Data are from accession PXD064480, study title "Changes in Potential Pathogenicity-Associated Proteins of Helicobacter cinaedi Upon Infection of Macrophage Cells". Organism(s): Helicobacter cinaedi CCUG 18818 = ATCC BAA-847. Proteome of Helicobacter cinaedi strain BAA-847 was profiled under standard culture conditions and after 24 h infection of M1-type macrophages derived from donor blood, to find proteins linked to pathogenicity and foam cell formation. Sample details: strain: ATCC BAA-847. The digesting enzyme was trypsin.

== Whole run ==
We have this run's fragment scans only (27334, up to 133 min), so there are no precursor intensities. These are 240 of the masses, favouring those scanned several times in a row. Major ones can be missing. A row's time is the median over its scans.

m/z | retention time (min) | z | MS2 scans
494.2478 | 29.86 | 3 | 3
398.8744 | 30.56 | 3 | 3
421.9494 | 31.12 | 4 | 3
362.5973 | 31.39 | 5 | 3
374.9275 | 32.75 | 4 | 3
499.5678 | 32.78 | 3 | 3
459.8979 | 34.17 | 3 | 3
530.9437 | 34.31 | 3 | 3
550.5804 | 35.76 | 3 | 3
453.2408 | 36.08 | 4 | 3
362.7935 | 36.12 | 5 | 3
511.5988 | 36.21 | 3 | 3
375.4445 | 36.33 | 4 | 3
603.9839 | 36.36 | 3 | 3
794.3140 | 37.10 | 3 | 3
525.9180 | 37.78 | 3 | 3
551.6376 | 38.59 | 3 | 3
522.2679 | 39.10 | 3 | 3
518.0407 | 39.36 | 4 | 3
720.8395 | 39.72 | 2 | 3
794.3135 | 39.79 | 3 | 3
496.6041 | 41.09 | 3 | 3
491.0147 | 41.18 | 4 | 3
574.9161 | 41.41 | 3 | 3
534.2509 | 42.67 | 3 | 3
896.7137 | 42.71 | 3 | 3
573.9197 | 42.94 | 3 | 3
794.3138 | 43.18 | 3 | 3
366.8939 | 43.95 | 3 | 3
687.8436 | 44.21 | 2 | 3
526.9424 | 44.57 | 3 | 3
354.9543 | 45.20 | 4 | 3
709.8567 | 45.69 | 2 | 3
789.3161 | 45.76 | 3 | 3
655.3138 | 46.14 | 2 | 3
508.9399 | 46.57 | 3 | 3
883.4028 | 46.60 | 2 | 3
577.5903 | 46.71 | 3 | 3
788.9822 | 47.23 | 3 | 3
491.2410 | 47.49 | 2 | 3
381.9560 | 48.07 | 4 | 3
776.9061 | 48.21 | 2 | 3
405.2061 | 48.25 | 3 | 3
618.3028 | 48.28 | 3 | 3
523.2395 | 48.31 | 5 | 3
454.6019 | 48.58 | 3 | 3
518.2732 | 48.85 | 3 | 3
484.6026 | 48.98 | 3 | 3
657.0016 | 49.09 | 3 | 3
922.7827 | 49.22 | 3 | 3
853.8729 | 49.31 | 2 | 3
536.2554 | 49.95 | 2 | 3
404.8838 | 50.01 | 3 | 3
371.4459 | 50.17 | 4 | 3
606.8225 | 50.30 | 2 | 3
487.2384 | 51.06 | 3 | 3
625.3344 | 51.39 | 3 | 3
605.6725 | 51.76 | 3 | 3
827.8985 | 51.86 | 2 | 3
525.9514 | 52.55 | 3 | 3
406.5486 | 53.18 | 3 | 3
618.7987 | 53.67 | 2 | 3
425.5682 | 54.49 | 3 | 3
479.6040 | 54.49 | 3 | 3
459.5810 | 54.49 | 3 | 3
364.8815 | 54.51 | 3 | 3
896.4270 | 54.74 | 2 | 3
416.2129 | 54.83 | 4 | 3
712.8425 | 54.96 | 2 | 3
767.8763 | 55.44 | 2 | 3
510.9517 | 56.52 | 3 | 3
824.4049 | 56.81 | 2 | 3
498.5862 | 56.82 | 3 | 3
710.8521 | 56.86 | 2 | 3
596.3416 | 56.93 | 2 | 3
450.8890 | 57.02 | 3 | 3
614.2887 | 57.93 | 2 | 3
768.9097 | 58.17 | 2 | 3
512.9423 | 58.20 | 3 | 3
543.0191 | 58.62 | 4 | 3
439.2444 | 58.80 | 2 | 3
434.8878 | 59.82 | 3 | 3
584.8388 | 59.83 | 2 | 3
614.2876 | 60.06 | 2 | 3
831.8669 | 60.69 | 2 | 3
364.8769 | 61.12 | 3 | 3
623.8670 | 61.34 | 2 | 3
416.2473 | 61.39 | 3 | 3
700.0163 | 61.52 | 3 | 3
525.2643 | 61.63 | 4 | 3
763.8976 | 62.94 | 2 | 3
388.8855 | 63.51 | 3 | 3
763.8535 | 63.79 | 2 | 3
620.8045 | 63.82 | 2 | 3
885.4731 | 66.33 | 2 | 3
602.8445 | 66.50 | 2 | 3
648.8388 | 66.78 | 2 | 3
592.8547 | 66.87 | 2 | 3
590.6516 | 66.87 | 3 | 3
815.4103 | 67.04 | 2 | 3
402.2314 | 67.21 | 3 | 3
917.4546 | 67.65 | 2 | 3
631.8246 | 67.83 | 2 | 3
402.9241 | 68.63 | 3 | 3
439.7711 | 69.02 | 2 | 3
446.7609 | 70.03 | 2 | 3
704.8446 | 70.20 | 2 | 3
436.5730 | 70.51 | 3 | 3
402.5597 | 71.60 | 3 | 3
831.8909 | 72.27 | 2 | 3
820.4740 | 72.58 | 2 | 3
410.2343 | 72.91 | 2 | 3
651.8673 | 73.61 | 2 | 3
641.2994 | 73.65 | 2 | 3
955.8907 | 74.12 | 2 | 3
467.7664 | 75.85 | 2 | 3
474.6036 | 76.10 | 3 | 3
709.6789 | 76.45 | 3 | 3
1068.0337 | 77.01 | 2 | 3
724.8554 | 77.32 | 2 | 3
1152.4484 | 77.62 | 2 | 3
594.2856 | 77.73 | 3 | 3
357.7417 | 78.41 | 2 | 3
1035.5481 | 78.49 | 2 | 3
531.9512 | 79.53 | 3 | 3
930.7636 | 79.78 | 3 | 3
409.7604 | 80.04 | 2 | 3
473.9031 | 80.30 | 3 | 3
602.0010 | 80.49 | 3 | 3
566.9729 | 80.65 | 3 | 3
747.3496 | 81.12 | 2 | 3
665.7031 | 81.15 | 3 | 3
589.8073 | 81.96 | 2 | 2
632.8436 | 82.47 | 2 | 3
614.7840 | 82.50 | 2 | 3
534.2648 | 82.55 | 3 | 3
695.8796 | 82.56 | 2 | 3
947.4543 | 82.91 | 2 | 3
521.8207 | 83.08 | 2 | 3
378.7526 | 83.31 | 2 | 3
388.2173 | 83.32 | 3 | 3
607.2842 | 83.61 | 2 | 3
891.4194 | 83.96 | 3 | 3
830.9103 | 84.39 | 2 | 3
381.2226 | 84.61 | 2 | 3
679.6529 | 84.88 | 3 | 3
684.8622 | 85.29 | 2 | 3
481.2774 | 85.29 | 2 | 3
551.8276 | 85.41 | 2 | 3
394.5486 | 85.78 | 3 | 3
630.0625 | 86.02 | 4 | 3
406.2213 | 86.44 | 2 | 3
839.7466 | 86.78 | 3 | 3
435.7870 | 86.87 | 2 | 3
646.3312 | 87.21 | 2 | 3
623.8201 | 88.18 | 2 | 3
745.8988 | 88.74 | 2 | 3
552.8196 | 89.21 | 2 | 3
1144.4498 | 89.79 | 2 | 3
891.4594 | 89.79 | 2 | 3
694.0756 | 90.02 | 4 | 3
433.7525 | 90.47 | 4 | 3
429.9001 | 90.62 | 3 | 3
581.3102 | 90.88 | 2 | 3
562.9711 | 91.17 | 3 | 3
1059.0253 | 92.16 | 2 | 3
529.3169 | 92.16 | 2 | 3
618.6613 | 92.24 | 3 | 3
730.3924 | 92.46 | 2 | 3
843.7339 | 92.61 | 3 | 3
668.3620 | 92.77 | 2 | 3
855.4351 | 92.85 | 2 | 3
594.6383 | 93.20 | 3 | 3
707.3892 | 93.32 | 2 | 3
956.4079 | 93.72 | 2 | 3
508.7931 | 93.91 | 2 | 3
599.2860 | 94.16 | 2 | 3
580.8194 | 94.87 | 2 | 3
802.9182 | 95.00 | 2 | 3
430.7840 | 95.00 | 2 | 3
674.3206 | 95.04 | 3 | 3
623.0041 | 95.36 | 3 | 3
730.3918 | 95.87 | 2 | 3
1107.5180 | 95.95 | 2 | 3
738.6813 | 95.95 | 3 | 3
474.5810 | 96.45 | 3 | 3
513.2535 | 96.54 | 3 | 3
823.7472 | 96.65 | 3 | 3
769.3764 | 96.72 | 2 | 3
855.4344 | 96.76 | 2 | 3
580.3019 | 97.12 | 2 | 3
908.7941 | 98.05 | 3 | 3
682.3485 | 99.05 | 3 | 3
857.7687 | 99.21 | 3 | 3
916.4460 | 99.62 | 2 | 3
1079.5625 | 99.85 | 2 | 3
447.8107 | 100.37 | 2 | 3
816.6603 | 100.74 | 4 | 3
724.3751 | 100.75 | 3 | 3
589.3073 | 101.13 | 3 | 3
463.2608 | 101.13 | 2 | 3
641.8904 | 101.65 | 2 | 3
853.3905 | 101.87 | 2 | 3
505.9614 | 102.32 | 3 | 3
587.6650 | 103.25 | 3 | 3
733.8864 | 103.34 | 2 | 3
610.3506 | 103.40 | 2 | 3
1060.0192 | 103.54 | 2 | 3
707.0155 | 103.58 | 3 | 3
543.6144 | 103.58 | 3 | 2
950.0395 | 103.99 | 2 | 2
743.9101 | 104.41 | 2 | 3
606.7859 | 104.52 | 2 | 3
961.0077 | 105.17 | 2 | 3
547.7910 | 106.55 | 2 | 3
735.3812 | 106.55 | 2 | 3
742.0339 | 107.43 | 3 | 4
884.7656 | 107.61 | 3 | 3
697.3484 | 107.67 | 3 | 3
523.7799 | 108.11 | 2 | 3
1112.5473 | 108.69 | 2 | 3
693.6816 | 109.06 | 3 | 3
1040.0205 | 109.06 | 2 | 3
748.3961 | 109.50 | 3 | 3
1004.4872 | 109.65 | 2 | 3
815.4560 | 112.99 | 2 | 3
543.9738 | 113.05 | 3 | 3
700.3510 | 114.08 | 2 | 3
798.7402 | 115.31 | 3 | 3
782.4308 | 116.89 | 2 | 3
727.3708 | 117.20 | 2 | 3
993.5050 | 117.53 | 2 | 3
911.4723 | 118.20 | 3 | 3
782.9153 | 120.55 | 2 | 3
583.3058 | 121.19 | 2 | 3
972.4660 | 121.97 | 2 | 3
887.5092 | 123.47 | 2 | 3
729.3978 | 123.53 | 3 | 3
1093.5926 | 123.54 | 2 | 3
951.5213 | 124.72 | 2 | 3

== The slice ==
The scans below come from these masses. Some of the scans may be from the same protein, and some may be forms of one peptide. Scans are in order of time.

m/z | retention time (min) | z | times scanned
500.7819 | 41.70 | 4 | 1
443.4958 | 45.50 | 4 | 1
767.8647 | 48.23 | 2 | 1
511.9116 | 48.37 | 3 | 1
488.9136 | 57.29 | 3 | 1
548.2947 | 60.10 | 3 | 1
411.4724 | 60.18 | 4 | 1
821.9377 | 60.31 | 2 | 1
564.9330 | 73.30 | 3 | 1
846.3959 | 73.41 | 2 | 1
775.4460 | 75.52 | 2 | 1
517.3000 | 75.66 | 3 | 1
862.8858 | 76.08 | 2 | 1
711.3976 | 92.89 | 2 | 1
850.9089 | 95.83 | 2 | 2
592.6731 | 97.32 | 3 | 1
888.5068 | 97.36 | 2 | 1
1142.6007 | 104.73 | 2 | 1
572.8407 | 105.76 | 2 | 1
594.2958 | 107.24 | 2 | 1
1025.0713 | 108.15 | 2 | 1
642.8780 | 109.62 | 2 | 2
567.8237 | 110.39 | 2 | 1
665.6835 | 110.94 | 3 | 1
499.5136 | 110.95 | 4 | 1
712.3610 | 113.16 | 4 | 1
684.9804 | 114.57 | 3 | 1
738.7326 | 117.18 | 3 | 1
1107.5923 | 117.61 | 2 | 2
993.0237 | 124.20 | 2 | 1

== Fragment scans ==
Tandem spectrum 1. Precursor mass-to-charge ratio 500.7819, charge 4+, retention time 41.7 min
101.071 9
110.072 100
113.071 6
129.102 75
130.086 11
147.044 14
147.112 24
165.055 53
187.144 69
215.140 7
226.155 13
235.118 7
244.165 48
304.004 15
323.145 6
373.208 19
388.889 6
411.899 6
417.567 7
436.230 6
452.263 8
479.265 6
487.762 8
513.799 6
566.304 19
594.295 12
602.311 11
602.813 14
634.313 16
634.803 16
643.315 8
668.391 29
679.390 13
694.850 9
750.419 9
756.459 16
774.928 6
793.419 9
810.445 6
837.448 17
Best hit: TKKDQQALLHSALNAHPK - 0.99
Peak labels:
* 101.071 = Imm-Q
* 110.072 = Imm-H
* 129.102 = y1-H2O
* 130.086 = y1-NH3
* 147.112 = y1
* 226.155 = y2-H2O
* 244.165 = y2
* 323.145 = NAH internal
* 417.567 = b11 3+
* 436.230 = LNAH internal
* 452.263 = y4
* 487.762 = y9 2+
* 513.799 = b9 2+
* 566.304 = y5
* 679.390 = y6
* 750.419 = y7
* 774.928 = b14 2+
* 810.445 = b15 2+
* 837.448 = y8

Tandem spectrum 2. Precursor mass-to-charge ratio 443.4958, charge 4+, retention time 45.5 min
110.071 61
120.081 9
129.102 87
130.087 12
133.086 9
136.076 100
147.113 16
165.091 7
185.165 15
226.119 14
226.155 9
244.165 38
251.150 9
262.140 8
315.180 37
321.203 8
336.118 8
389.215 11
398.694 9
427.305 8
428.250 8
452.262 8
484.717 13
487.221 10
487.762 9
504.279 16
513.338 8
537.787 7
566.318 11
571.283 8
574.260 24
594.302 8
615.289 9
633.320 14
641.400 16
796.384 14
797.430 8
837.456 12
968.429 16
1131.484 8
Relative to scan 1, this peptide measures about 229.14 Da lighter. Recurring here: that scan's y1, y2, y4, y8 and y9 2+.
Best hit: KDQQALLHSALNAHPK - 0.90
Peak labels:
* 110.071 = Imm-H
* 129.102 = y1-H2O
* 130.087 = y1-NH3
* 147.113 = y1
* 226.119 = b2-H2O
* 226.155 = y2-H2O
* 244.165 = y2
* 452.262 = y4
* 487.762 = y9 2+
* 537.787 = b10-H2O 2+
* 571.283 = b5
* 837.456 = y8
Likely co-fragmented peptide: VLKEGLYGDYENKDK (4+), giving y2 262.140, y4 504.279, y5 633.320, y6 796.384, y8 968.429

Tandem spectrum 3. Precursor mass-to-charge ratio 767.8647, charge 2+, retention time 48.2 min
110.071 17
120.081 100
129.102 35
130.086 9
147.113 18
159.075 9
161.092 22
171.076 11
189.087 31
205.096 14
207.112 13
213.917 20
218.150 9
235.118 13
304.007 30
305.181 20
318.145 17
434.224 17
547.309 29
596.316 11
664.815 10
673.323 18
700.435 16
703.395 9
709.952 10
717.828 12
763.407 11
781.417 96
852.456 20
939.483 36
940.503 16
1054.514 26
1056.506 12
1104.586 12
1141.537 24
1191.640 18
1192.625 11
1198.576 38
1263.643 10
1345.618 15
Best hit: TSFGSDSAPHLESAK as its M+1 isotope - 0.99
Peak labels:
* 110.071 = Imm-H
* 120.081 = Imm-F
* 129.102 = y1-H2O
* 130.086 = y1-NH3
* 147.113 = y1
* 159.075 = SA internal
* 161.092 = a2
* 171.076 = b2-H2O
* 189.087 = b2
* 205.096 = FG internal
* 218.150 = y2
* 235.118 = PH internal
* 305.181 = y3
* 318.145 = b3-H2O
* 434.224 = y4
* 547.309 = y5
* 664.815 = y13-NH3 2+
* 673.323 = y13 2+
* 763.407 = y7-H2O
* 781.417 = y7
* 852.456 = y8
* 939.483 = y9
* 1054.514 = y10
* 1141.537 = y11
* 1198.576 = y12
* 1345.618 = y13

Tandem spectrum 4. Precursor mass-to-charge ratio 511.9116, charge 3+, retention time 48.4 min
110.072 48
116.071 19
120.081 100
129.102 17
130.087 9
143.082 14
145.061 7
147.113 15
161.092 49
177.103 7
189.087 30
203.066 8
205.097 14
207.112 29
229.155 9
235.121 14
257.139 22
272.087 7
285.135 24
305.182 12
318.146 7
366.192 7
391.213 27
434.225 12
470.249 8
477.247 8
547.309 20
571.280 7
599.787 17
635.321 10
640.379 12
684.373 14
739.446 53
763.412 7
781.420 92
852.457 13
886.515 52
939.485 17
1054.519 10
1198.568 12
Best hit: TSFGSDSAPHLESAK - 0.99
Peak labels:
* 110.072 = Imm-H
* 120.081 = Imm-F
* 129.102 = y1-H2O
* 130.087 = y1-NH3
* 145.061 = GS internal
* 147.113 = y1
* 161.092 = a2
* 177.103 = FG-CO internal
* 189.087 = b2
* 203.066 = SD internal
* 205.097 = FG internal
* 235.121 = PH internal
* 305.182 = y3
* 318.146 = b3-H2O
* 391.213 = y7 2+
* 434.225 = y4
* 470.249 = y9 2+
* 477.247 = PHLE internal
* 547.309 = y5
* 571.280 = y11 2+
* 599.787 = y12 2+
* 684.373 = y6
* 763.412 = y7-H2O
* 781.420 = y7
* 852.457 = y8
* 939.485 = y9
* 1054.519 = y10
* 1198.568 = y12

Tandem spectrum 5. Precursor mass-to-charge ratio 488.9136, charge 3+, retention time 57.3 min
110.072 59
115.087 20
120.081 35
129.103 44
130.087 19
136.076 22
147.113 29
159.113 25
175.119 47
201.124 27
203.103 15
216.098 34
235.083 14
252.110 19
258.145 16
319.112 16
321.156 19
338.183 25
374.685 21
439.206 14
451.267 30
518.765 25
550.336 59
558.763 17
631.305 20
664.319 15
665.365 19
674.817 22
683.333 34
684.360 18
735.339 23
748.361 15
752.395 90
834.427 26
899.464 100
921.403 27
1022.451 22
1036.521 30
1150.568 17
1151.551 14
Best hit: VSQNHFSDVIYR - 0.99
Peak labels:
* 110.072 = Imm-H
* 120.081 = Imm-F
* 136.076 = Imm-Y
* 159.113 = a2
* 175.119 = y1
* 216.098 = SQ internal
* 252.110 = NH internal
* 321.156 = y2-NH3
* 338.183 = y2
* 451.267 = y3
* 518.765 = y8 2+
* 550.336 = y4
* 631.305 = y10-NH3 2+
* 665.365 = y5
* 674.817 = y11-NH3 2+
* 683.333 = y11 2+
* 752.395 = y6
* 899.464 = y7
* 1036.521 = y8
* 1150.568 = y9

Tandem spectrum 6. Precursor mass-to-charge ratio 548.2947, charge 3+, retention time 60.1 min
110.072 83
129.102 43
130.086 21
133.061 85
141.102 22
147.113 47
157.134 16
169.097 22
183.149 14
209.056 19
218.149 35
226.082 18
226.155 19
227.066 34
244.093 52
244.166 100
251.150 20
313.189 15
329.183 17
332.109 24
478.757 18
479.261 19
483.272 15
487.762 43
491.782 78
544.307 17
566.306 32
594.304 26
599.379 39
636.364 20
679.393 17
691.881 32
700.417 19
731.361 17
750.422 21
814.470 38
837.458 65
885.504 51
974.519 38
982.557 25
Relative to scan 2, the neutral mass is about 128.09 Da lighter. The peaks in common include scan 2's y1, y2, y8 and y9 2+.
Best hit: DQQALLHSALNAHPK - 0.99
Peak labels:
* 110.072 = Imm-H
* 129.102 = y1-H2O
* 130.086 = y1-NH3
* 147.113 = y1
* 226.082 = b2-H2O
* 226.155 = y2-H2O
* 227.066 = b2-NH3
* 244.093 = b2
* 244.166 = y2
* 251.150 = LH internal
* 313.189 = QAL internal
* 478.757 = y9-H2O 2+
* 479.261 = y9-H2O 2+ isotope
* 487.762 = y9 2+
* 544.307 = y10 2+
* 566.306 = y5
* 636.364 = y12 2+
* 679.393 = y6
* 691.881 = y13-NH3 2+
* 750.422 = y7
* 837.458 = y8
* 974.519 = y9
Likely co-fragmented peptide: IPANTPILEK (2+), giving y5 599.379, y7 814.470, y8 885.504, y9 982.557

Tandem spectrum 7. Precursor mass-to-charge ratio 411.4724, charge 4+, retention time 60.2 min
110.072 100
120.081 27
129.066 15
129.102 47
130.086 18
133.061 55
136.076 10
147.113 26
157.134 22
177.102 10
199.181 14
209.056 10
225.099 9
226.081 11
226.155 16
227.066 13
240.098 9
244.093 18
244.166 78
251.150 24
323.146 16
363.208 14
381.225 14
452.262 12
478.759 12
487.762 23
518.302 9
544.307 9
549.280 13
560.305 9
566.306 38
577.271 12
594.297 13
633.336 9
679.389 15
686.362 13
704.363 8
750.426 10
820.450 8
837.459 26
The same neutral mass as scan 6, in a different charge state and at about the same time. The peaks in common include scan 6's y1, y2, y5, y6, y7, y8, y9 2+ and y10 2+.
Best hit: DQQALLHSALNAHPK - 0.99
Peak labels:
* 110.072 = Imm-H
* 129.102 = y1-H2O
* 130.086 = y1-NH3
* 147.113 = y1
* 225.099 = HS internal
* 226.081 = b2-H2O
* 226.155 = y2-H2O
* 227.066 = b2-NH3
* 244.093 = b2
* 244.166 = y2
* 251.150 = LH internal
* 323.146 = NAH internal
* 363.208 = y10 3+
* 381.225 = y3
* 452.262 = y4
* 478.759 = y9-H2O 2+
* 487.762 = y9 2+
* 544.307 = y10 2+
* 549.280 = y5-NH3
* 566.306 = y5
* 679.389 = y6
* 750.426 = y7
* 837.459 = y8

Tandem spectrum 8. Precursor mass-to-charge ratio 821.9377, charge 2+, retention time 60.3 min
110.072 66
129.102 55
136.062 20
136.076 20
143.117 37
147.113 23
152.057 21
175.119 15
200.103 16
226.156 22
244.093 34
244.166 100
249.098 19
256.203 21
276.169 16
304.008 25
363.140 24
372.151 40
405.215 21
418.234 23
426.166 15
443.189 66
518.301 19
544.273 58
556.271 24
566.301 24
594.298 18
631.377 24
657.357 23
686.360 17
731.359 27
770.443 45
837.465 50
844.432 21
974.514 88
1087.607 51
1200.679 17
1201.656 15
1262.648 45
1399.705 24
The same neutral mass as scan 7, at another charge and at about the same time. Recurring here: scan 7's b2, y1, y2, y5 and y8.
Best hit: DQQALLHSALNAHPK - 0.99
Peak labels:
* 110.072 = Imm-H
* 129.102 = y1-H2O
* 147.113 = y1
* 200.103 = QA internal
* 226.156 = y2-H2O
* 244.093 = b2
* 244.166 = y2
* 372.151 = b3
* 426.166 = b4-NH3
* 443.189 = b4
* 556.271 = b5
* 566.301 = y5
* 837.465 = y8
* 974.514 = y9
* 1087.607 = y10
* 1200.679 = y11
* 1262.648 = b12
* 1399.705 = b13

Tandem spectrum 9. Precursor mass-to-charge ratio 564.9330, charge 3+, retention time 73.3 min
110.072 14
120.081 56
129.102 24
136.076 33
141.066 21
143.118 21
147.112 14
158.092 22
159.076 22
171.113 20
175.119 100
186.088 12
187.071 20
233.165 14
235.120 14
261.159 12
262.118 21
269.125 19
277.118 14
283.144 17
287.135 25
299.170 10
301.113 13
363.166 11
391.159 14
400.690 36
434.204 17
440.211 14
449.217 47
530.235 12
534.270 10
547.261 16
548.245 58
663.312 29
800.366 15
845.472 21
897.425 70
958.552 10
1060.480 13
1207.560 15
Best hit: GENAIFYPHEEMVR as its M+1 isotope - 0.99
Peak labels:
* 110.072 = Imm-H
* 120.081 = Imm-F
* 136.076 = Imm-Y
* 158.092 = y1-NH3
* 159.076 = a2
* 175.119 = y1
* 186.088 = NA internal
* 187.071 = b2
* 233.165 = IF-CO internal
* 235.120 = PH internal
* 261.159 = IF internal
* 299.170 = NAI internal
* 301.113 = b3
* 400.690 = y6 2+
* 440.211 = y7-H2O 2+
* 449.217 = y7 2+
* 534.270 = y4
* 663.312 = y5
* 800.366 = y6
* 897.425 = y7
* 1060.480 = y8
* 1207.560 = y9

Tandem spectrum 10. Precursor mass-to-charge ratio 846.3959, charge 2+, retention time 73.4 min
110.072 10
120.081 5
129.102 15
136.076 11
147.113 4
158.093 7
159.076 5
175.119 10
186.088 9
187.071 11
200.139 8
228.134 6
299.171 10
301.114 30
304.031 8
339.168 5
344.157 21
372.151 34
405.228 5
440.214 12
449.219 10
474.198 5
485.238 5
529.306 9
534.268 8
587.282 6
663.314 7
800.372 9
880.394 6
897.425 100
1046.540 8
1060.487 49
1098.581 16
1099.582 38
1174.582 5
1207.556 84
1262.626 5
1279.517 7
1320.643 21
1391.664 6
Best hit: GENAIFYPHEEMVR - 0.99
Peak labels:
* 110.072 = Imm-H
* 120.081 = Imm-F
* 136.076 = Imm-Y
* 158.093 = y1-NH3
* 159.076 = a2
* 175.119 = y1
* 186.088 = NA internal
* 187.071 = b2
* 299.171 = NAI internal
* 301.114 = b3
* 344.157 = a4
* 372.151 = b4
* 405.228 = y3
* 440.214 = y7-H2O 2+
* 449.219 = y7 2+
* 485.238 = b5
* 534.268 = y4
* 663.314 = y5
* 800.372 = y6
* 880.394 = y7-NH3
* 897.425 = y7
* 1060.487 = y8
* 1207.556 = y9
* 1320.643 = y10

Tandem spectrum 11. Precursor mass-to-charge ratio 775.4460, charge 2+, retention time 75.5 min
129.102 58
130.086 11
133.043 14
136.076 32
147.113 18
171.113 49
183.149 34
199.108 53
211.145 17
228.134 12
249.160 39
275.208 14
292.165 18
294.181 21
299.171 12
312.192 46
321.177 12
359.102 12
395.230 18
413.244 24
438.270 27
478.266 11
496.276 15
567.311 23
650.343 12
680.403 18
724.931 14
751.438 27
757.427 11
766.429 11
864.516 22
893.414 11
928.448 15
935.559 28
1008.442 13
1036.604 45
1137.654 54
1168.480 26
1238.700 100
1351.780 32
Best hit: TPITTTALALEYKK - 0.99
Peak labels:
* 129.102 = y1-H2O
* 130.086 = y1-NH3
* 136.076 = Imm-Y
* 147.113 = y1
* 171.113 = a2
* 183.149 = PI-CO internal
* 199.108 = b2
* 211.145 = PI internal
* 275.208 = y2
* 292.165 = YK internal
* 294.181 = b3-H2O
* 312.192 = b3
* 395.230 = b4-H2O
* 413.244 = b4
* 438.270 = y3
* 496.276 = b5-H2O
* 567.311 = y4
* 680.403 = y5
* 724.931 = y13 2+
* 751.438 = y6
* 766.429 = prec-H2O 2+
* 864.516 = y7
* 935.559 = y8
* 1036.604 = y9
* 1137.654 = y10
* 1238.700 = y11
* 1351.780 = y12

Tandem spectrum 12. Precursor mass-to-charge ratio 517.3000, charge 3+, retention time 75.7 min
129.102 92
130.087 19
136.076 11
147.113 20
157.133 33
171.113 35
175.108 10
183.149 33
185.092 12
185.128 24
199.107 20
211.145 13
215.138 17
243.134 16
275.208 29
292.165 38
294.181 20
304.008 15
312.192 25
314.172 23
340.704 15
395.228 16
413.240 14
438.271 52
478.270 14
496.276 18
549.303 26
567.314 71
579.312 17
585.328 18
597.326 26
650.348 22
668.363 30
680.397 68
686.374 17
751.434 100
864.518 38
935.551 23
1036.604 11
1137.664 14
Same neutral mass as scan 11, at another charge and at about the same time. The peaks in common include scan 11's y2, y3, y4, y5, y6, y7, y8 and y9.
Best hit: TPITTTALALEYKK - 0.90 / PTITTTALALEYKK - 0.05
Peak labels for the first candidate:
* 129.102 = y1-H2O
* 130.087 = y1-NH3
* 136.076 = Imm-Y
* 147.113 = y1
* 157.133 = AL-CO internal
* 171.113 = a2
* 183.149 = PI-CO internal
* 185.128 = AL internal
* 199.107 = b2
* 211.145 = PI internal
* 215.138 = IT internal
* 243.134 = LE internal
* 275.208 = y2
* 292.165 = YK internal
* 294.181 = b3-H2O
* 312.192 = b3
* 314.172 = ALE internal
* 340.704 = y5 2+
* 395.228 = b4-H2O
* 413.240 = b4
* 438.271 = y3
* 496.276 = b5-H2O
* 549.303 = y4-H2O
* 567.314 = y4
* 585.328 = PITTTA internal
* 597.326 = b6-H2O
* 668.363 = b7-H2O
* 680.397 = y5
* 686.374 = b7
* 751.434 = y6
* 864.518 = y7
* 935.551 = y8
* 1036.604 = y9

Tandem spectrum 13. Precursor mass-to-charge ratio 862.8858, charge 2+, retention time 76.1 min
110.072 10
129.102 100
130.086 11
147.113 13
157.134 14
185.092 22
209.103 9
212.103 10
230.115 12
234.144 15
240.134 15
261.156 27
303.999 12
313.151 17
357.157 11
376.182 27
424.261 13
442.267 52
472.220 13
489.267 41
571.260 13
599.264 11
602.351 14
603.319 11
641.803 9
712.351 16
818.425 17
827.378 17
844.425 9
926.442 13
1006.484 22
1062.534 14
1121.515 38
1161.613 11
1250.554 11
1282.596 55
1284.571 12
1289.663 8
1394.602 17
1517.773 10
Best hit: GATTGSEN[Deamidated]GMSEILDNK - 0.99
Peak labels:
* 129.102 = y1-H2O
* 130.086 = y1-NH3
* 147.113 = y1
* 212.103 = b3-H2O
* 230.115 = b3
* 261.156 = y2
* 313.151 = b4-H2O
* 376.182 = y3
* 489.267 = y4
* 602.351 = y5
* 818.425 = y7
* 1006.484 = y9
* 1121.515 = y10
* 1250.554 = y11
* 1394.602 = y13

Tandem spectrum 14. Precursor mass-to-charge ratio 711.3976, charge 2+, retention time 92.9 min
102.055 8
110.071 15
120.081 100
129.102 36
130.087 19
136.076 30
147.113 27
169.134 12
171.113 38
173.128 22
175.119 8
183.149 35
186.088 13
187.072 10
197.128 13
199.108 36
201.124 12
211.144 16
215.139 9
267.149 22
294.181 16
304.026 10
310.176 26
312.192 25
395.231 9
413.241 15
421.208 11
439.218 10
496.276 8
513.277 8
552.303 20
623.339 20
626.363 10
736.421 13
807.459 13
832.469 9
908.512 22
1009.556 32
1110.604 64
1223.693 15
Against scan 11, this peptide measures about 128.10 Da lighter. Recurring here: that scan's b2, b3, b4 and y1. Moved by the same mass: scan 11's y3 to 310.176 (y2 here), y4 to 439.218 (y3 here), y5 to 552.303 (y4 here), y6 to 623.339 (y5 here), y7 to 736.421 (y6 here).
Best hit: TPITTTALALEYK - 0.99
Peak labels:
* 102.055 = Imm-E
* 129.102 = y1-H2O
* 130.087 = y1-NH3
* 136.076 = Imm-Y
* 147.113 = y1
* 171.113 = a2
* 183.149 = PI-CO internal
* 197.128 = IT-H2O internal
* 199.108 = b2
* 211.144 = PI internal
* 215.139 = IT internal
* 294.181 = b3-H2O
* 310.176 = y2
* 312.192 = b3
* 395.231 = b4-H2O
* 413.241 = b4
* 421.208 = y3-H2O
* 439.218 = y3
* 496.276 = b5-H2O
* 552.303 = y4
* 623.339 = y5
* 736.421 = y6
* 807.459 = y7
* 908.512 = y8
* 1009.556 = y9
* 1110.604 = y10
* 1223.693 = y11

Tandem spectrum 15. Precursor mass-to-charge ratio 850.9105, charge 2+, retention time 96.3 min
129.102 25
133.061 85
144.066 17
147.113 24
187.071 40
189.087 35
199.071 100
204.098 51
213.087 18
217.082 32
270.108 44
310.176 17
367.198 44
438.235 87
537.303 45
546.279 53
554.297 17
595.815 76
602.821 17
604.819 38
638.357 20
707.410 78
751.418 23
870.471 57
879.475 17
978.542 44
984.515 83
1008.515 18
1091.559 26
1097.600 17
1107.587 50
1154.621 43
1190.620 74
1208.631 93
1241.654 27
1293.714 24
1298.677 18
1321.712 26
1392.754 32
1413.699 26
Best hit: DTAN[Deamidated]GSGLNYGLVAGYK - 0.90
Peak labels:
* 129.102 = y1-H2O
* 147.113 = y1
* 187.071 = AN[Deamidated] internal
* 189.087 = a2
* 199.071 = b2-H2O
* 217.082 = b2
* 270.108 = b3-H2O
* 310.176 = y2
* 367.198 = y3
* 438.235 = y4
* 537.303 = y5
* 707.410 = y7
* 870.471 = y8
* 984.515 = y9
* 1097.600 = y10
* 1154.621 = y11
* 1241.654 = y12
* 1298.677 = y13
* 1413.699 = y14

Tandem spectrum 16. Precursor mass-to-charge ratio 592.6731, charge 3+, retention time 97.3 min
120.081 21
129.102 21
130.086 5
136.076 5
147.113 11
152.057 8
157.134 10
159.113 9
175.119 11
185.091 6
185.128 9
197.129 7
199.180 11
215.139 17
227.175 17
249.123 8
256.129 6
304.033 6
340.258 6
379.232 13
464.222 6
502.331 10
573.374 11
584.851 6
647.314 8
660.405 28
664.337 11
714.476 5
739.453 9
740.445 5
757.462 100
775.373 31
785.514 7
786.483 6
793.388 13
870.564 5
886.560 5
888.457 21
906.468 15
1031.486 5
Best hit: ELSPHTQILPSALTLR - 0.90
Peak labels:
* 157.134 = AL-CO internal
* 175.119 = y1
* 185.091 = SP internal
* 185.128 = AL internal
* 199.180 = IL-CO internal
* 215.139 = a2
* 227.175 = IL internal
* 256.129 = PSA internal
* 379.232 = y7 2+
* 464.222 = PHTQ internal
* 502.331 = y4
* 573.374 = y5
* 647.314 = b6-H2O
* 660.405 = y6
* 739.453 = y7-H2O
* 757.462 = y7
* 775.373 = b7-H2O
* 793.388 = b7
* 888.457 = b8-H2O
* 906.468 = b8

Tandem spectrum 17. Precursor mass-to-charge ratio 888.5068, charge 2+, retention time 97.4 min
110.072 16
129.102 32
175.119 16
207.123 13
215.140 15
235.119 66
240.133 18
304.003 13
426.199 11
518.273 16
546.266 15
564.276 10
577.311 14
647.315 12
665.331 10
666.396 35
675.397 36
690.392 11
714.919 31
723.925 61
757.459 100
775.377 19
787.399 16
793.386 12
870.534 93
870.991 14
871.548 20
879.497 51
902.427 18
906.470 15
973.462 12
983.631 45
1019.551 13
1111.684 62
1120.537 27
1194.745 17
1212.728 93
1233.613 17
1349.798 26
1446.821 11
Same neutral mass as scan 16, in a different charge state and at about the same time. Recurring here: scan 16's b7, b8, y1 and y7.
Best hit: ELSPHTQILPSALTLR - 0.99
Peak labels:
* 110.072 = Imm-H
* 175.119 = y1
* 207.123 = PH-CO internal
* 215.140 = a2
* 235.119 = PH internal
* 546.266 = b5-H2O
* 564.276 = b5
* 577.311 = PHTQI internal
* 647.315 = b6-H2O
* 665.331 = b6
* 666.396 = y12-H2O 2+
* 675.397 = y12 2+
* 690.392 = PHTQIL internal
* 714.919 = y13-H2O 2+
* 723.925 = y13 2+
* 757.459 = y7
* 775.377 = b7-H2O
* 793.386 = b7
* 870.534 = y8
* 879.497 = prec-H2O 2+
* 906.470 = b8
* 983.631 = y9
* 1019.551 = b9
* 1111.684 = y10
* 1212.728 = y11
* 1349.798 = y12
* 1446.821 = y13

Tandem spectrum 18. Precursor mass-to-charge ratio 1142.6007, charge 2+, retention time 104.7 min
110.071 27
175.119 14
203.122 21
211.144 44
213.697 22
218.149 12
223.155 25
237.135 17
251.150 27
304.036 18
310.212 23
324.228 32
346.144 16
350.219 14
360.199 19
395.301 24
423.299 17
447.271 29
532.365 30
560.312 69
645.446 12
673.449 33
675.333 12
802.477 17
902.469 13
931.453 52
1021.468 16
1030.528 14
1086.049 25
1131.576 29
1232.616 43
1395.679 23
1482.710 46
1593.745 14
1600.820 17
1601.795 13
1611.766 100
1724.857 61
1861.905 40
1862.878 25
Best hit: IPLVHIESYTTQNLDSIANR - 0.99
Peak labels:
* 110.071 = Imm-H
* 175.119 = y1
* 211.144 = b2
* 223.155 = HI-CO internal
* 237.135 = VH internal
* 251.150 = HI internal
* 310.212 = PLV internal
* 324.228 = b3
* 350.219 = LVH internal
* 360.199 = y3
* 395.301 = a4
* 423.299 = b4
* 447.271 = PLVH internal
* 560.312 = y5
* 645.446 = a6
* 673.449 = b6
* 675.333 = y6
* 802.477 = b7
* 902.469 = y8
* 931.453 = y16 2+
* 1030.528 = y9
* 1086.049 = y19 2+
* 1131.576 = y10
* 1232.616 = y11
* 1395.679 = y12
* 1482.710 = y13
* 1593.745 = y14-H2O
* 1611.766 = y14
* 1724.857 = b15
* 1861.905 = y16

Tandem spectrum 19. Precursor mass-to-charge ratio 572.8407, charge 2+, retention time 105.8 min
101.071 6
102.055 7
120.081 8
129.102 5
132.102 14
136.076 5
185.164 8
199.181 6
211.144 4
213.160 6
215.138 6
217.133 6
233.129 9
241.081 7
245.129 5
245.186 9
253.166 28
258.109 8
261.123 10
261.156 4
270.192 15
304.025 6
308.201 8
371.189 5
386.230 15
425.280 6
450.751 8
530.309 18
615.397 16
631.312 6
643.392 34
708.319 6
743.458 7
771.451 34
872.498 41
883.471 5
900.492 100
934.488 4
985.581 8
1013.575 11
Best hit: LRPYIQELL - 0.99
Peak labels:
* 101.071 = Imm-Q
* 102.055 = Imm-E
* 132.102 = y1
* 136.076 = Imm-Y
* 233.129 = PY-CO internal
* 245.186 = y2
* 253.166 = b2-NH3
* 258.109 = QE internal
* 261.123 = PY internal
* 270.192 = b2
* 386.230 = b6 2+
* 450.751 = b7 2+
* 530.309 = b4
* 615.397 = a5
* 631.312 = PYIQE internal
* 643.392 = b5
* 743.458 = a6
* 771.451 = b6
* 872.498 = a7
* 883.471 = b7-NH3
* 900.492 = b7
* 985.581 = a8
* 1013.575 = b8

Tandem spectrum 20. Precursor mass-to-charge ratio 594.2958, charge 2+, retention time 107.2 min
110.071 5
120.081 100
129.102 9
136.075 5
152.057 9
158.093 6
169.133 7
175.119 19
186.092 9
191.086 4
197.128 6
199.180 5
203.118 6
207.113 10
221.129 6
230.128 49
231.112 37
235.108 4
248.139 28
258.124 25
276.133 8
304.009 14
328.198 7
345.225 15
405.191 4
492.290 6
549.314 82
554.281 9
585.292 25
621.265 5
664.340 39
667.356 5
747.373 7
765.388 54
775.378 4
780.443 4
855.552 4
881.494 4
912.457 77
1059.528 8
Best hit: QFFTDGFGLR - 0.99
Peak labels:
* 120.081 = Imm-F
* 158.093 = y1-NH3
* 175.119 = y1
* 248.139 = a2
* 258.124 = b2-H2O
* 276.133 = b2
* 328.198 = y3-NH3
* 345.225 = y3
* 405.191 = b3-H2O
* 492.290 = y4
* 549.314 = y5
* 585.292 = prec-H2O 2+
* 621.265 = b5-H2O
* 664.340 = y6
* 747.373 = y7-H2O
* 765.388 = y7
* 912.457 = y8
* 1059.528 = y9

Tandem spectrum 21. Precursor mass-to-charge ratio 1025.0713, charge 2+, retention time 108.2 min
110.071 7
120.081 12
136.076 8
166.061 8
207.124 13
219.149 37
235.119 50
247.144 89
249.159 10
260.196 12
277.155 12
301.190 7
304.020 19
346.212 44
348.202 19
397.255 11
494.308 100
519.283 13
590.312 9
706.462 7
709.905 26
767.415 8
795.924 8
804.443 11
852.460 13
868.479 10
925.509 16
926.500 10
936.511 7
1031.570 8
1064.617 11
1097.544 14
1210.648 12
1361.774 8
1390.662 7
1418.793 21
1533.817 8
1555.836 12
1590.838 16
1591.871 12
Best hit: unknown

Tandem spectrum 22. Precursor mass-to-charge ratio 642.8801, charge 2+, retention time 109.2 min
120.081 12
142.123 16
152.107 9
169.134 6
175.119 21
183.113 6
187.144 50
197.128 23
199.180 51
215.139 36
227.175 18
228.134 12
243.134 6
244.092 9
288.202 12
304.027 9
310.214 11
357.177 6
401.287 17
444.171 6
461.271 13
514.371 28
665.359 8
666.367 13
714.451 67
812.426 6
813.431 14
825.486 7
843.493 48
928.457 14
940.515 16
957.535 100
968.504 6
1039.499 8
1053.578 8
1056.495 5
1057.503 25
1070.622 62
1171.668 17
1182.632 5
Best hit: LTLNEAEILIR - 0.99
Peak labels:
* 175.119 = y1
* 187.144 = a2
* 197.128 = b2-H2O
* 215.139 = b2
* 228.134 = LN internal
* 243.134 = EI internal
* 244.092 = NE internal
* 288.202 = y2
* 310.214 = b3-H2O
* 357.177 = LNE internal
* 401.287 = y3
* 444.171 = NEAE internal
* 514.371 = y4
* 714.451 = y6
* 825.486 = y7-H2O
* 843.493 = y7
* 940.515 = y8-NH3
* 957.535 = y8
* 1070.622 = y9
* 1171.668 = y10
Likely co-fragmented peptide: LLEDFGFSNIK (2+), giving b2 227.175, y4 461.271, y6 665.359, y7 812.426, y9 1056.495

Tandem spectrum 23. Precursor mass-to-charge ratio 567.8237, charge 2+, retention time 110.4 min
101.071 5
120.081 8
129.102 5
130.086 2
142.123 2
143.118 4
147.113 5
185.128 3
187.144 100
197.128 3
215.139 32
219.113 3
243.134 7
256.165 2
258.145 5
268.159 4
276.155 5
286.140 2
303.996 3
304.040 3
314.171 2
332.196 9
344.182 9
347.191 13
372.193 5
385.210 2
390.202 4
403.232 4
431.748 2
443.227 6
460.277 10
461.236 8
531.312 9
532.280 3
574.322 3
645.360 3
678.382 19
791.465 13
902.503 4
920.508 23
Best hit: TLEIFALAEK - 0.99
Peak labels:
* 120.081 = Imm-F
* 129.102 = y1-H2O
* 130.086 = y1-NH3
* 147.113 = y1
* 185.128 = AL internal
* 187.144 = a2
* 197.128 = b2-H2O
* 215.139 = b2
* 219.113 = FA internal
* 243.134 = LE internal
* 256.165 = ALA internal
* 258.145 = y2-H2O
* 276.155 = y2
* 314.171 = LAE internal
* 332.196 = IFA internal
* 344.182 = b3
* 347.191 = y3
* 372.193 = EIF-H2O internal
* 385.210 = ALAE internal
* 390.202 = EIF internal
* 403.232 = FALA internal
* 460.277 = y4
* 461.236 = EIFA internal
* 531.312 = y5
* 678.382 = y6
* 791.465 = y7
* 902.503 = y8-H2O
* 920.508 = y8

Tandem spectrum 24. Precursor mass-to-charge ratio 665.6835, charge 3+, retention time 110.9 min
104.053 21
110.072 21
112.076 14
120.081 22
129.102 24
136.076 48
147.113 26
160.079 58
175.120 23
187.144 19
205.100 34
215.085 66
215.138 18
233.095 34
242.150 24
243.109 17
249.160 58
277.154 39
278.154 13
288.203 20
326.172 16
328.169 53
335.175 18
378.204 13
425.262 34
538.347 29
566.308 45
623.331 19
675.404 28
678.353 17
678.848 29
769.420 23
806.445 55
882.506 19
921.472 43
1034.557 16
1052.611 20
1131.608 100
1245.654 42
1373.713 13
Best hit: MTLYIQNPLDMHLHLR - 0.99
Peak labels:
* 104.053 = Imm-M
* 110.072 = Imm-H
* 136.076 = Imm-Y
* 175.120 = y1
* 187.144 = TL-CO internal
* 205.100 = a2
* 215.085 = b2-H2O
* 215.138 = TL internal
* 233.095 = b2
* 242.150 = IQ internal
* 243.109 = QN internal
* 249.160 = LY-CO internal
* 277.154 = LY internal
* 288.203 = y2
* 326.172 = PLD internal
* 328.169 = b3-H2O
* 378.204 = TLY internal
* 425.262 = y3
* 538.347 = y4
* 566.308 = y9 2+
* 623.331 = y10 2+
* 675.404 = y5
* 678.353 = y11-H2O 2+
* 678.848 = y11-NH3 2+
* 806.445 = y6
* 921.472 = y7
* 1034.557 = y8
* 1131.608 = y9
* 1245.654 = y10
* 1373.713 = y11

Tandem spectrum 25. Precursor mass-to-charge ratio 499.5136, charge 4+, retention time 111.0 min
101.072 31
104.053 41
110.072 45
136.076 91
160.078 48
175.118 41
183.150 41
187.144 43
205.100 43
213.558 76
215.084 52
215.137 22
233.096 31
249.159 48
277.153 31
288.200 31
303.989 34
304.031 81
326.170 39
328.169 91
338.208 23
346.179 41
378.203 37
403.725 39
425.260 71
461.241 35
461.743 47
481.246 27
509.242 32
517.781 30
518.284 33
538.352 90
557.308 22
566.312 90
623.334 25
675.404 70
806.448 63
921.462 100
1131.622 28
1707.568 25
Same neutral mass as scan 24, in a different charge state and at about the same time. Recurring here: that scan's y3, y4, y5, y6, y7, y9, y9 2+ and y10 2+.
Best hit: MTLYIQNPLDMHLHLR - 0.99
Peak labels:
* 101.072 = Imm-Q
* 104.053 = Imm-M
* 110.072 = Imm-H
* 136.076 = Imm-Y
* 175.118 = y1
* 187.144 = TL-CO internal
* 205.100 = a2
* 215.084 = b2-H2O
* 215.137 = TL internal
* 233.096 = b2
* 249.159 = LY-CO internal
* 277.153 = LY internal
* 288.200 = y2
* 326.170 = PLD internal
* 328.169 = b3-H2O
* 338.208 = y5 2+
* 346.179 = b3
* 378.203 = TLY internal
* 403.725 = y6 2+
* 425.260 = y3
* 461.241 = y7 2+
* 481.246 = a4
* 509.242 = b4
* 517.781 = y8 2+
* 518.284 = y8 2+ isotope
* 538.352 = y4
* 557.308 = y9-H2O 2+
* 566.312 = y9 2+
* 623.334 = y10 2+
* 675.404 = y5
* 806.448 = y6
* 921.462 = y7
* 1131.622 = y9

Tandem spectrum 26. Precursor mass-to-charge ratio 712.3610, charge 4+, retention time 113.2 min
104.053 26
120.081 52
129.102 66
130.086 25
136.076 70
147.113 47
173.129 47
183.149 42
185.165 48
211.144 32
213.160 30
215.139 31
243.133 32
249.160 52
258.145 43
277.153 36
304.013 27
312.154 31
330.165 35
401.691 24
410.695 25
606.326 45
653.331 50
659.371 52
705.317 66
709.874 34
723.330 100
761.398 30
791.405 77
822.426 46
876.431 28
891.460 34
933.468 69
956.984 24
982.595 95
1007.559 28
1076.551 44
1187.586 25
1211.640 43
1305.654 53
Best hit: SGSKDFTPLMSIYLTQSLDKDELEK as its M+1 isotope - 0.90
Peak labels:
* 104.053 = Imm-M
* 120.081 = Imm-F
* 129.102 = y1-H2O
* 130.086 = y1-NH3
* 136.076 = Imm-Y
* 147.113 = y1
* 183.149 = PL-CO internal
* 211.144 = PL internal
* 215.139 = LT internal
* 243.133 = EL internal
* 249.160 = IY-CO internal
* 258.145 = y2-H2O
* 277.153 = IY internal
* 401.691 = b8-H2O 2+
* 410.695 = b8 2+
* 653.331 = y11 2+
* 705.317 = b7-H2O
* 709.874 = y12 2+
* 723.330 = b7
* 761.398 = y6
* 791.405 = y13 2+
* 876.431 = y7
* 891.460 = y15 2+
* 933.468 = b9
* 956.984 = y16 2+
* 1076.551 = y9
* 1187.586 = y10-NH3
* 1305.654 = y11

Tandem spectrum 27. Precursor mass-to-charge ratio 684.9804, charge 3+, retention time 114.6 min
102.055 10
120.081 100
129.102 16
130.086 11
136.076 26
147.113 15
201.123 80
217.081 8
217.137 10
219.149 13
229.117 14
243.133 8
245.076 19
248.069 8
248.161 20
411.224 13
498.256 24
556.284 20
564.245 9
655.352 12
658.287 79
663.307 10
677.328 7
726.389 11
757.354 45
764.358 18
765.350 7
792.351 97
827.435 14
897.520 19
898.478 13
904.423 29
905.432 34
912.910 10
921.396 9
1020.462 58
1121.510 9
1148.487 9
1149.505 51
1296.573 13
Best hit: DIYRDEIDEFVC[Carbamidomethyl]SYTK - 0.99
Peak labels:
* 102.055 = Imm-E
* 120.081 = Imm-F
* 129.102 = y1-H2O
* 130.086 = y1-NH3
* 136.076 = Imm-Y
* 147.113 = y1
* 201.123 = a2
* 217.081 = DE-CO internal
* 229.117 = b2
* 243.133 = EI internal
* 245.076 = DE internal
* 248.069 = C[Carbamidomethyl]S internal
* 248.161 = y2
* 411.224 = y3
* 498.256 = y4
* 658.287 = y5
* 663.307 = b5
* 757.354 = y6
* 764.358 = a6
* 792.351 = b6
* 904.423 = y7
* 905.432 = b7
* 912.910 = y14 2+
* 1020.462 = b8
* 1121.510 = a9
* 1148.487 = y9
* 1149.505 = b9
* 1296.573 = b10

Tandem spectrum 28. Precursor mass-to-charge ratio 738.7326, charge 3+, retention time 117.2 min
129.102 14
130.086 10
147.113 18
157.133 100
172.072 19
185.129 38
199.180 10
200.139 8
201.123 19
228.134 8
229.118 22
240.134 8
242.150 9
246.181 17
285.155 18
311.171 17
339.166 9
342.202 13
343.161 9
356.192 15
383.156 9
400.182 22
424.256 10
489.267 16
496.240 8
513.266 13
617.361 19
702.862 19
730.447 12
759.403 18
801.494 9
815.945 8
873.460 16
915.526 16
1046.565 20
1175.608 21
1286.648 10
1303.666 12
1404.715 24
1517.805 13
Best hit: ALGNIDILTQEMNALKNEVK - 0.99
Peak labels:
* 129.102 = y1-H2O
* 130.086 = y1-NH3
* 147.113 = y1
* 157.133 = a2
* 172.072 = GN internal
* 185.129 = b2
* 200.139 = NI-CO internal
* 201.123 = ID-CO internal
* 228.134 = NI internal
* 229.118 = ID internal
* 242.150 = b3
* 246.181 = y2
* 285.155 = LGN internal
* 339.166 = b4-NH3
* 342.202 = IDI internal
* 343.161 = NID internal
* 356.192 = b4
* 400.182 = GNID internal
* 489.267 = y4
* 617.361 = y5
* 702.862 = y12 2+
* 730.447 = y6
* 759.403 = y13 2+
* 815.945 = y14 2+
* 873.460 = y15 2+
* 915.526 = y8
* 1046.565 = y9
* 1175.608 = y10
* 1286.648 = y11-NH3
* 1303.666 = y11
* 1404.715 = y12
* 1517.805 = y13

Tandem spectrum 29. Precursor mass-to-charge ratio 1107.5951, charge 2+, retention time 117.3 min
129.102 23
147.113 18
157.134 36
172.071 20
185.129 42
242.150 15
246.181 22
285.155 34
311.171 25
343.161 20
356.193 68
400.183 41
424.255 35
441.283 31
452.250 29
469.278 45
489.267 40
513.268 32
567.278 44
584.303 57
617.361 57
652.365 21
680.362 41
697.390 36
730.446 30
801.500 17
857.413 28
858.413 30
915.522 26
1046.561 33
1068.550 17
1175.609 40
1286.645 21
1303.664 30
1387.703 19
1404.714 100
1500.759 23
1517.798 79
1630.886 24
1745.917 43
Same neutral mass as scan 28, in a different charge state and at about the same time. Recurring here: that scan's y5, y6, y8, y9, y10, y11, y12 and y13.
Best hit: ALGNIDILTQEMNALKNEVK - 0.99
Peak labels:
* 129.102 = y1-H2O
* 147.113 = y1
* 157.134 = a2
* 172.071 = GN internal
* 185.129 = b2
* 242.150 = b3
* 246.181 = y2
* 285.155 = LGN internal
* 343.161 = NID internal
* 356.193 = b4
* 400.183 = GNID internal
* 441.283 = a5
* 452.250 = b5-NH3
* 469.278 = b5
* 489.267 = y4
* 567.278 = b6-NH3
* 584.303 = b6
* 617.361 = y5
* 680.362 = b7-NH3
* 697.390 = b7
* 730.446 = y6
* 915.522 = y8
* 1046.561 = y9
* 1175.609 = y10
* 1286.645 = y11-NH3
* 1303.664 = y11
* 1404.714 = y12
* 1500.759 = y13-NH3
* 1517.798 = y13
* 1630.886 = y14
* 1745.917 = y15

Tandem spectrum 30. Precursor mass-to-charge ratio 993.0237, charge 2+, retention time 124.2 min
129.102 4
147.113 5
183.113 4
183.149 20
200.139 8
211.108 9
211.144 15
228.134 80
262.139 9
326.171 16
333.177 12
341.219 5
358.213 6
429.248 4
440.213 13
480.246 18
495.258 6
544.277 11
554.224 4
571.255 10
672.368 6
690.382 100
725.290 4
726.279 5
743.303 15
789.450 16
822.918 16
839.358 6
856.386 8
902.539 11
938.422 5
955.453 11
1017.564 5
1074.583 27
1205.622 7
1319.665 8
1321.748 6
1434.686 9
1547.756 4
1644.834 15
Best hit: INIPLDNMGDIVPLFADK - 0.99
Peak labels:
* 129.102 = y1-H2O
* 147.113 = y1
* 183.149 = IP-CO internal
* 200.139 = a2
* 211.108 = b2-NH3
* 211.144 = IP internal
* 228.134 = b2
* 262.139 = y2
* 326.171 = PLD internal
* 333.177 = y3
* 341.219 = b3
* 358.213 = PLF internal
* 429.248 = PLFA internal
* 440.213 = PLDN internal
* 480.246 = y4
* 544.277 = PLFAD internal
* 571.255 = PLDNM internal
* 672.368 = y6-H2O
* 690.382 = y6
* 789.450 = y7
* 822.918 = y15 2+
* 902.539 = y8
* 1017.564 = y9
* 1074.583 = y10
* 1205.622 = y11
* 1319.665 = y12
* 1434.686 = y13
* 1644.834 = y15

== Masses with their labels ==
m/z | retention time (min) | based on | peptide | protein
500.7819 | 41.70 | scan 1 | TKKDQQALLHSALNAHPK | Dihydroorotase (A0AAI8QGB6)
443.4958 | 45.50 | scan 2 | KDQQALLHSALNAHPK | Dihydroorotase (A0AAI8QGB6)
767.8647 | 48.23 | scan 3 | TSFGSDSAPHLESAK as its M+1 isotope | Dihydroorotase (A0AAI8QGB6)
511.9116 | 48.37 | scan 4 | TSFGSDSAPHLESAK | Dihydroorotase (A0AAI8QGB6)
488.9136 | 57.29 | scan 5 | VSQNHFSDVIYR | Truncated methyltransferase type 11 (A0AAI8MMN4)
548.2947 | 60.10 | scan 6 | DQQALLHSALNAHPK | Dihydroorotase (A0AAI8QGB6)
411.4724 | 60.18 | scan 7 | DQQALLHSALNAHPK | Dihydroorotase (A0AAI8QGB6)
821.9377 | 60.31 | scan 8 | DQQALLHSALNAHPK | Dihydroorotase (A0AAI8QGB6)
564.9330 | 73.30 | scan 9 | GENAIFYPHEEMVR as its M+1 isotope | Truncated methyltransferase type 11 (A0AAI8MMN4)
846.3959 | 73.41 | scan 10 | GENAIFYPHEEMVR | Truncated methyltransferase type 11 (A0AAI8MMN4)
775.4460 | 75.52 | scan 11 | TPITTTALALEYKK | Dihydroorotase (A0AAI8QGB6)
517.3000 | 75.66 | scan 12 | TPITTTALALEYKK | Dihydroorotase (A0AAI8QGB6)
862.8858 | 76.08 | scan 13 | GATTGSEN[Deamidated]GMSEILDNK | Dihydroorotase (A0AAI8QGB6)
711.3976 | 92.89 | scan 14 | TPITTTALALEYK | Dihydroorotase (A0AAI8QGB6)
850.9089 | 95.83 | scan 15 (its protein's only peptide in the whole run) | DTAN[Deamidated]GSGLNYGLVAGYK | Outer membrane insertion signal domain protein (A0ABN0BDZ6) (rests on one peptide)
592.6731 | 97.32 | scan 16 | ELSPHTQILPSALTLR | bioD
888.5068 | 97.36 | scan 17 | ELSPHTQILPSALTLR | bioD
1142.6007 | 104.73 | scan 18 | IPLVHIESYTTQNLDSIANR | bioD
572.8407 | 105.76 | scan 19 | LRPYIQELL | bioD
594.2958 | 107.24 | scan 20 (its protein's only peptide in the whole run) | QFFTDGFGLR | Outer membrane insertion signal domain protein (A0ABN0BDZ6) (rests on one peptide)
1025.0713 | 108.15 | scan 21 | unknown | -
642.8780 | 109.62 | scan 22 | LTLNEAEILIR | Uncharacterized protein (A0AAI8MLY5)
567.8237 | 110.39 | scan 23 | TLEIFALAEK | Dihydroorotase (A0AAI8QGB6)
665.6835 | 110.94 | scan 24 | MTLYIQNPLDMHLHLR | Dihydroorotase (A0AAI8QGB6)
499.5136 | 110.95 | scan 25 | MTLYIQNPLDMHLHLR | Dihydroorotase (A0AAI8QGB6)
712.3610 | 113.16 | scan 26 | SGSKDFTPLMSIYLTQSLDKDELEK as its M+1 isotope | Dihydroorotase (A0AAI8QGB6)
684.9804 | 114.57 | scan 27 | DIYRDEIDEFVC[Carbamidomethyl]SYTK | bioD
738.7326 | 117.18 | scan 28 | ALGNIDILTQEMNALKNEVK | Uncharacterized protein (A0AAI8MLY5)
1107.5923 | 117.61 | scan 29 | ALGNIDILTQEMNALKNEVK | Uncharacterized protein (A0AAI8MLY5)
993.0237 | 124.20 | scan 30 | INIPLDNMGDIVPLFADK | Dihydroorotase (A0AAI8QGB6)

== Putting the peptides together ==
- Scans 1, 2, 3, 4, 6, 7, 8, 11, 12, 13, 14, 23, 24, 25, 26 and 30: 11 peptides of Dihydroorotase (pyrC_2, A0AAI8QGB6). These scans cover residues 1-16, 43-56, 65-89, 104-130, 221-253 and 322-339 of its 346 residues.
- Scans 5, 9 and 10: 2 peptides of Truncated methyltransferase type 11 (HCBAA847_0818, A0AAI8MMN4). These scans cover residues 16-29 and 39-50 of its 101 residues.
- Scans 15 and 20: 2 peptides of Outer membrane insertion signal domain protein (HCCG_02334, A0ABN0BDZ6). These scans cover residues 78-104 of its 244 residues.
- Scans 16, 17, 18, 19 and 27: 4 peptides of ATP-dependent dethiobiotin synthetase BioD (bioD, A0AAI8QI68). These scans cover residues 50-65, 160-195 and 200-208 of its 208 residues.
- Scans 22, 28 and 29: 2 peptides of Uncharacterized protein (HCBAA847_0722, A0AAI8MLY5). These scans cover residues 47-57 and 66-85 of its 116 residues.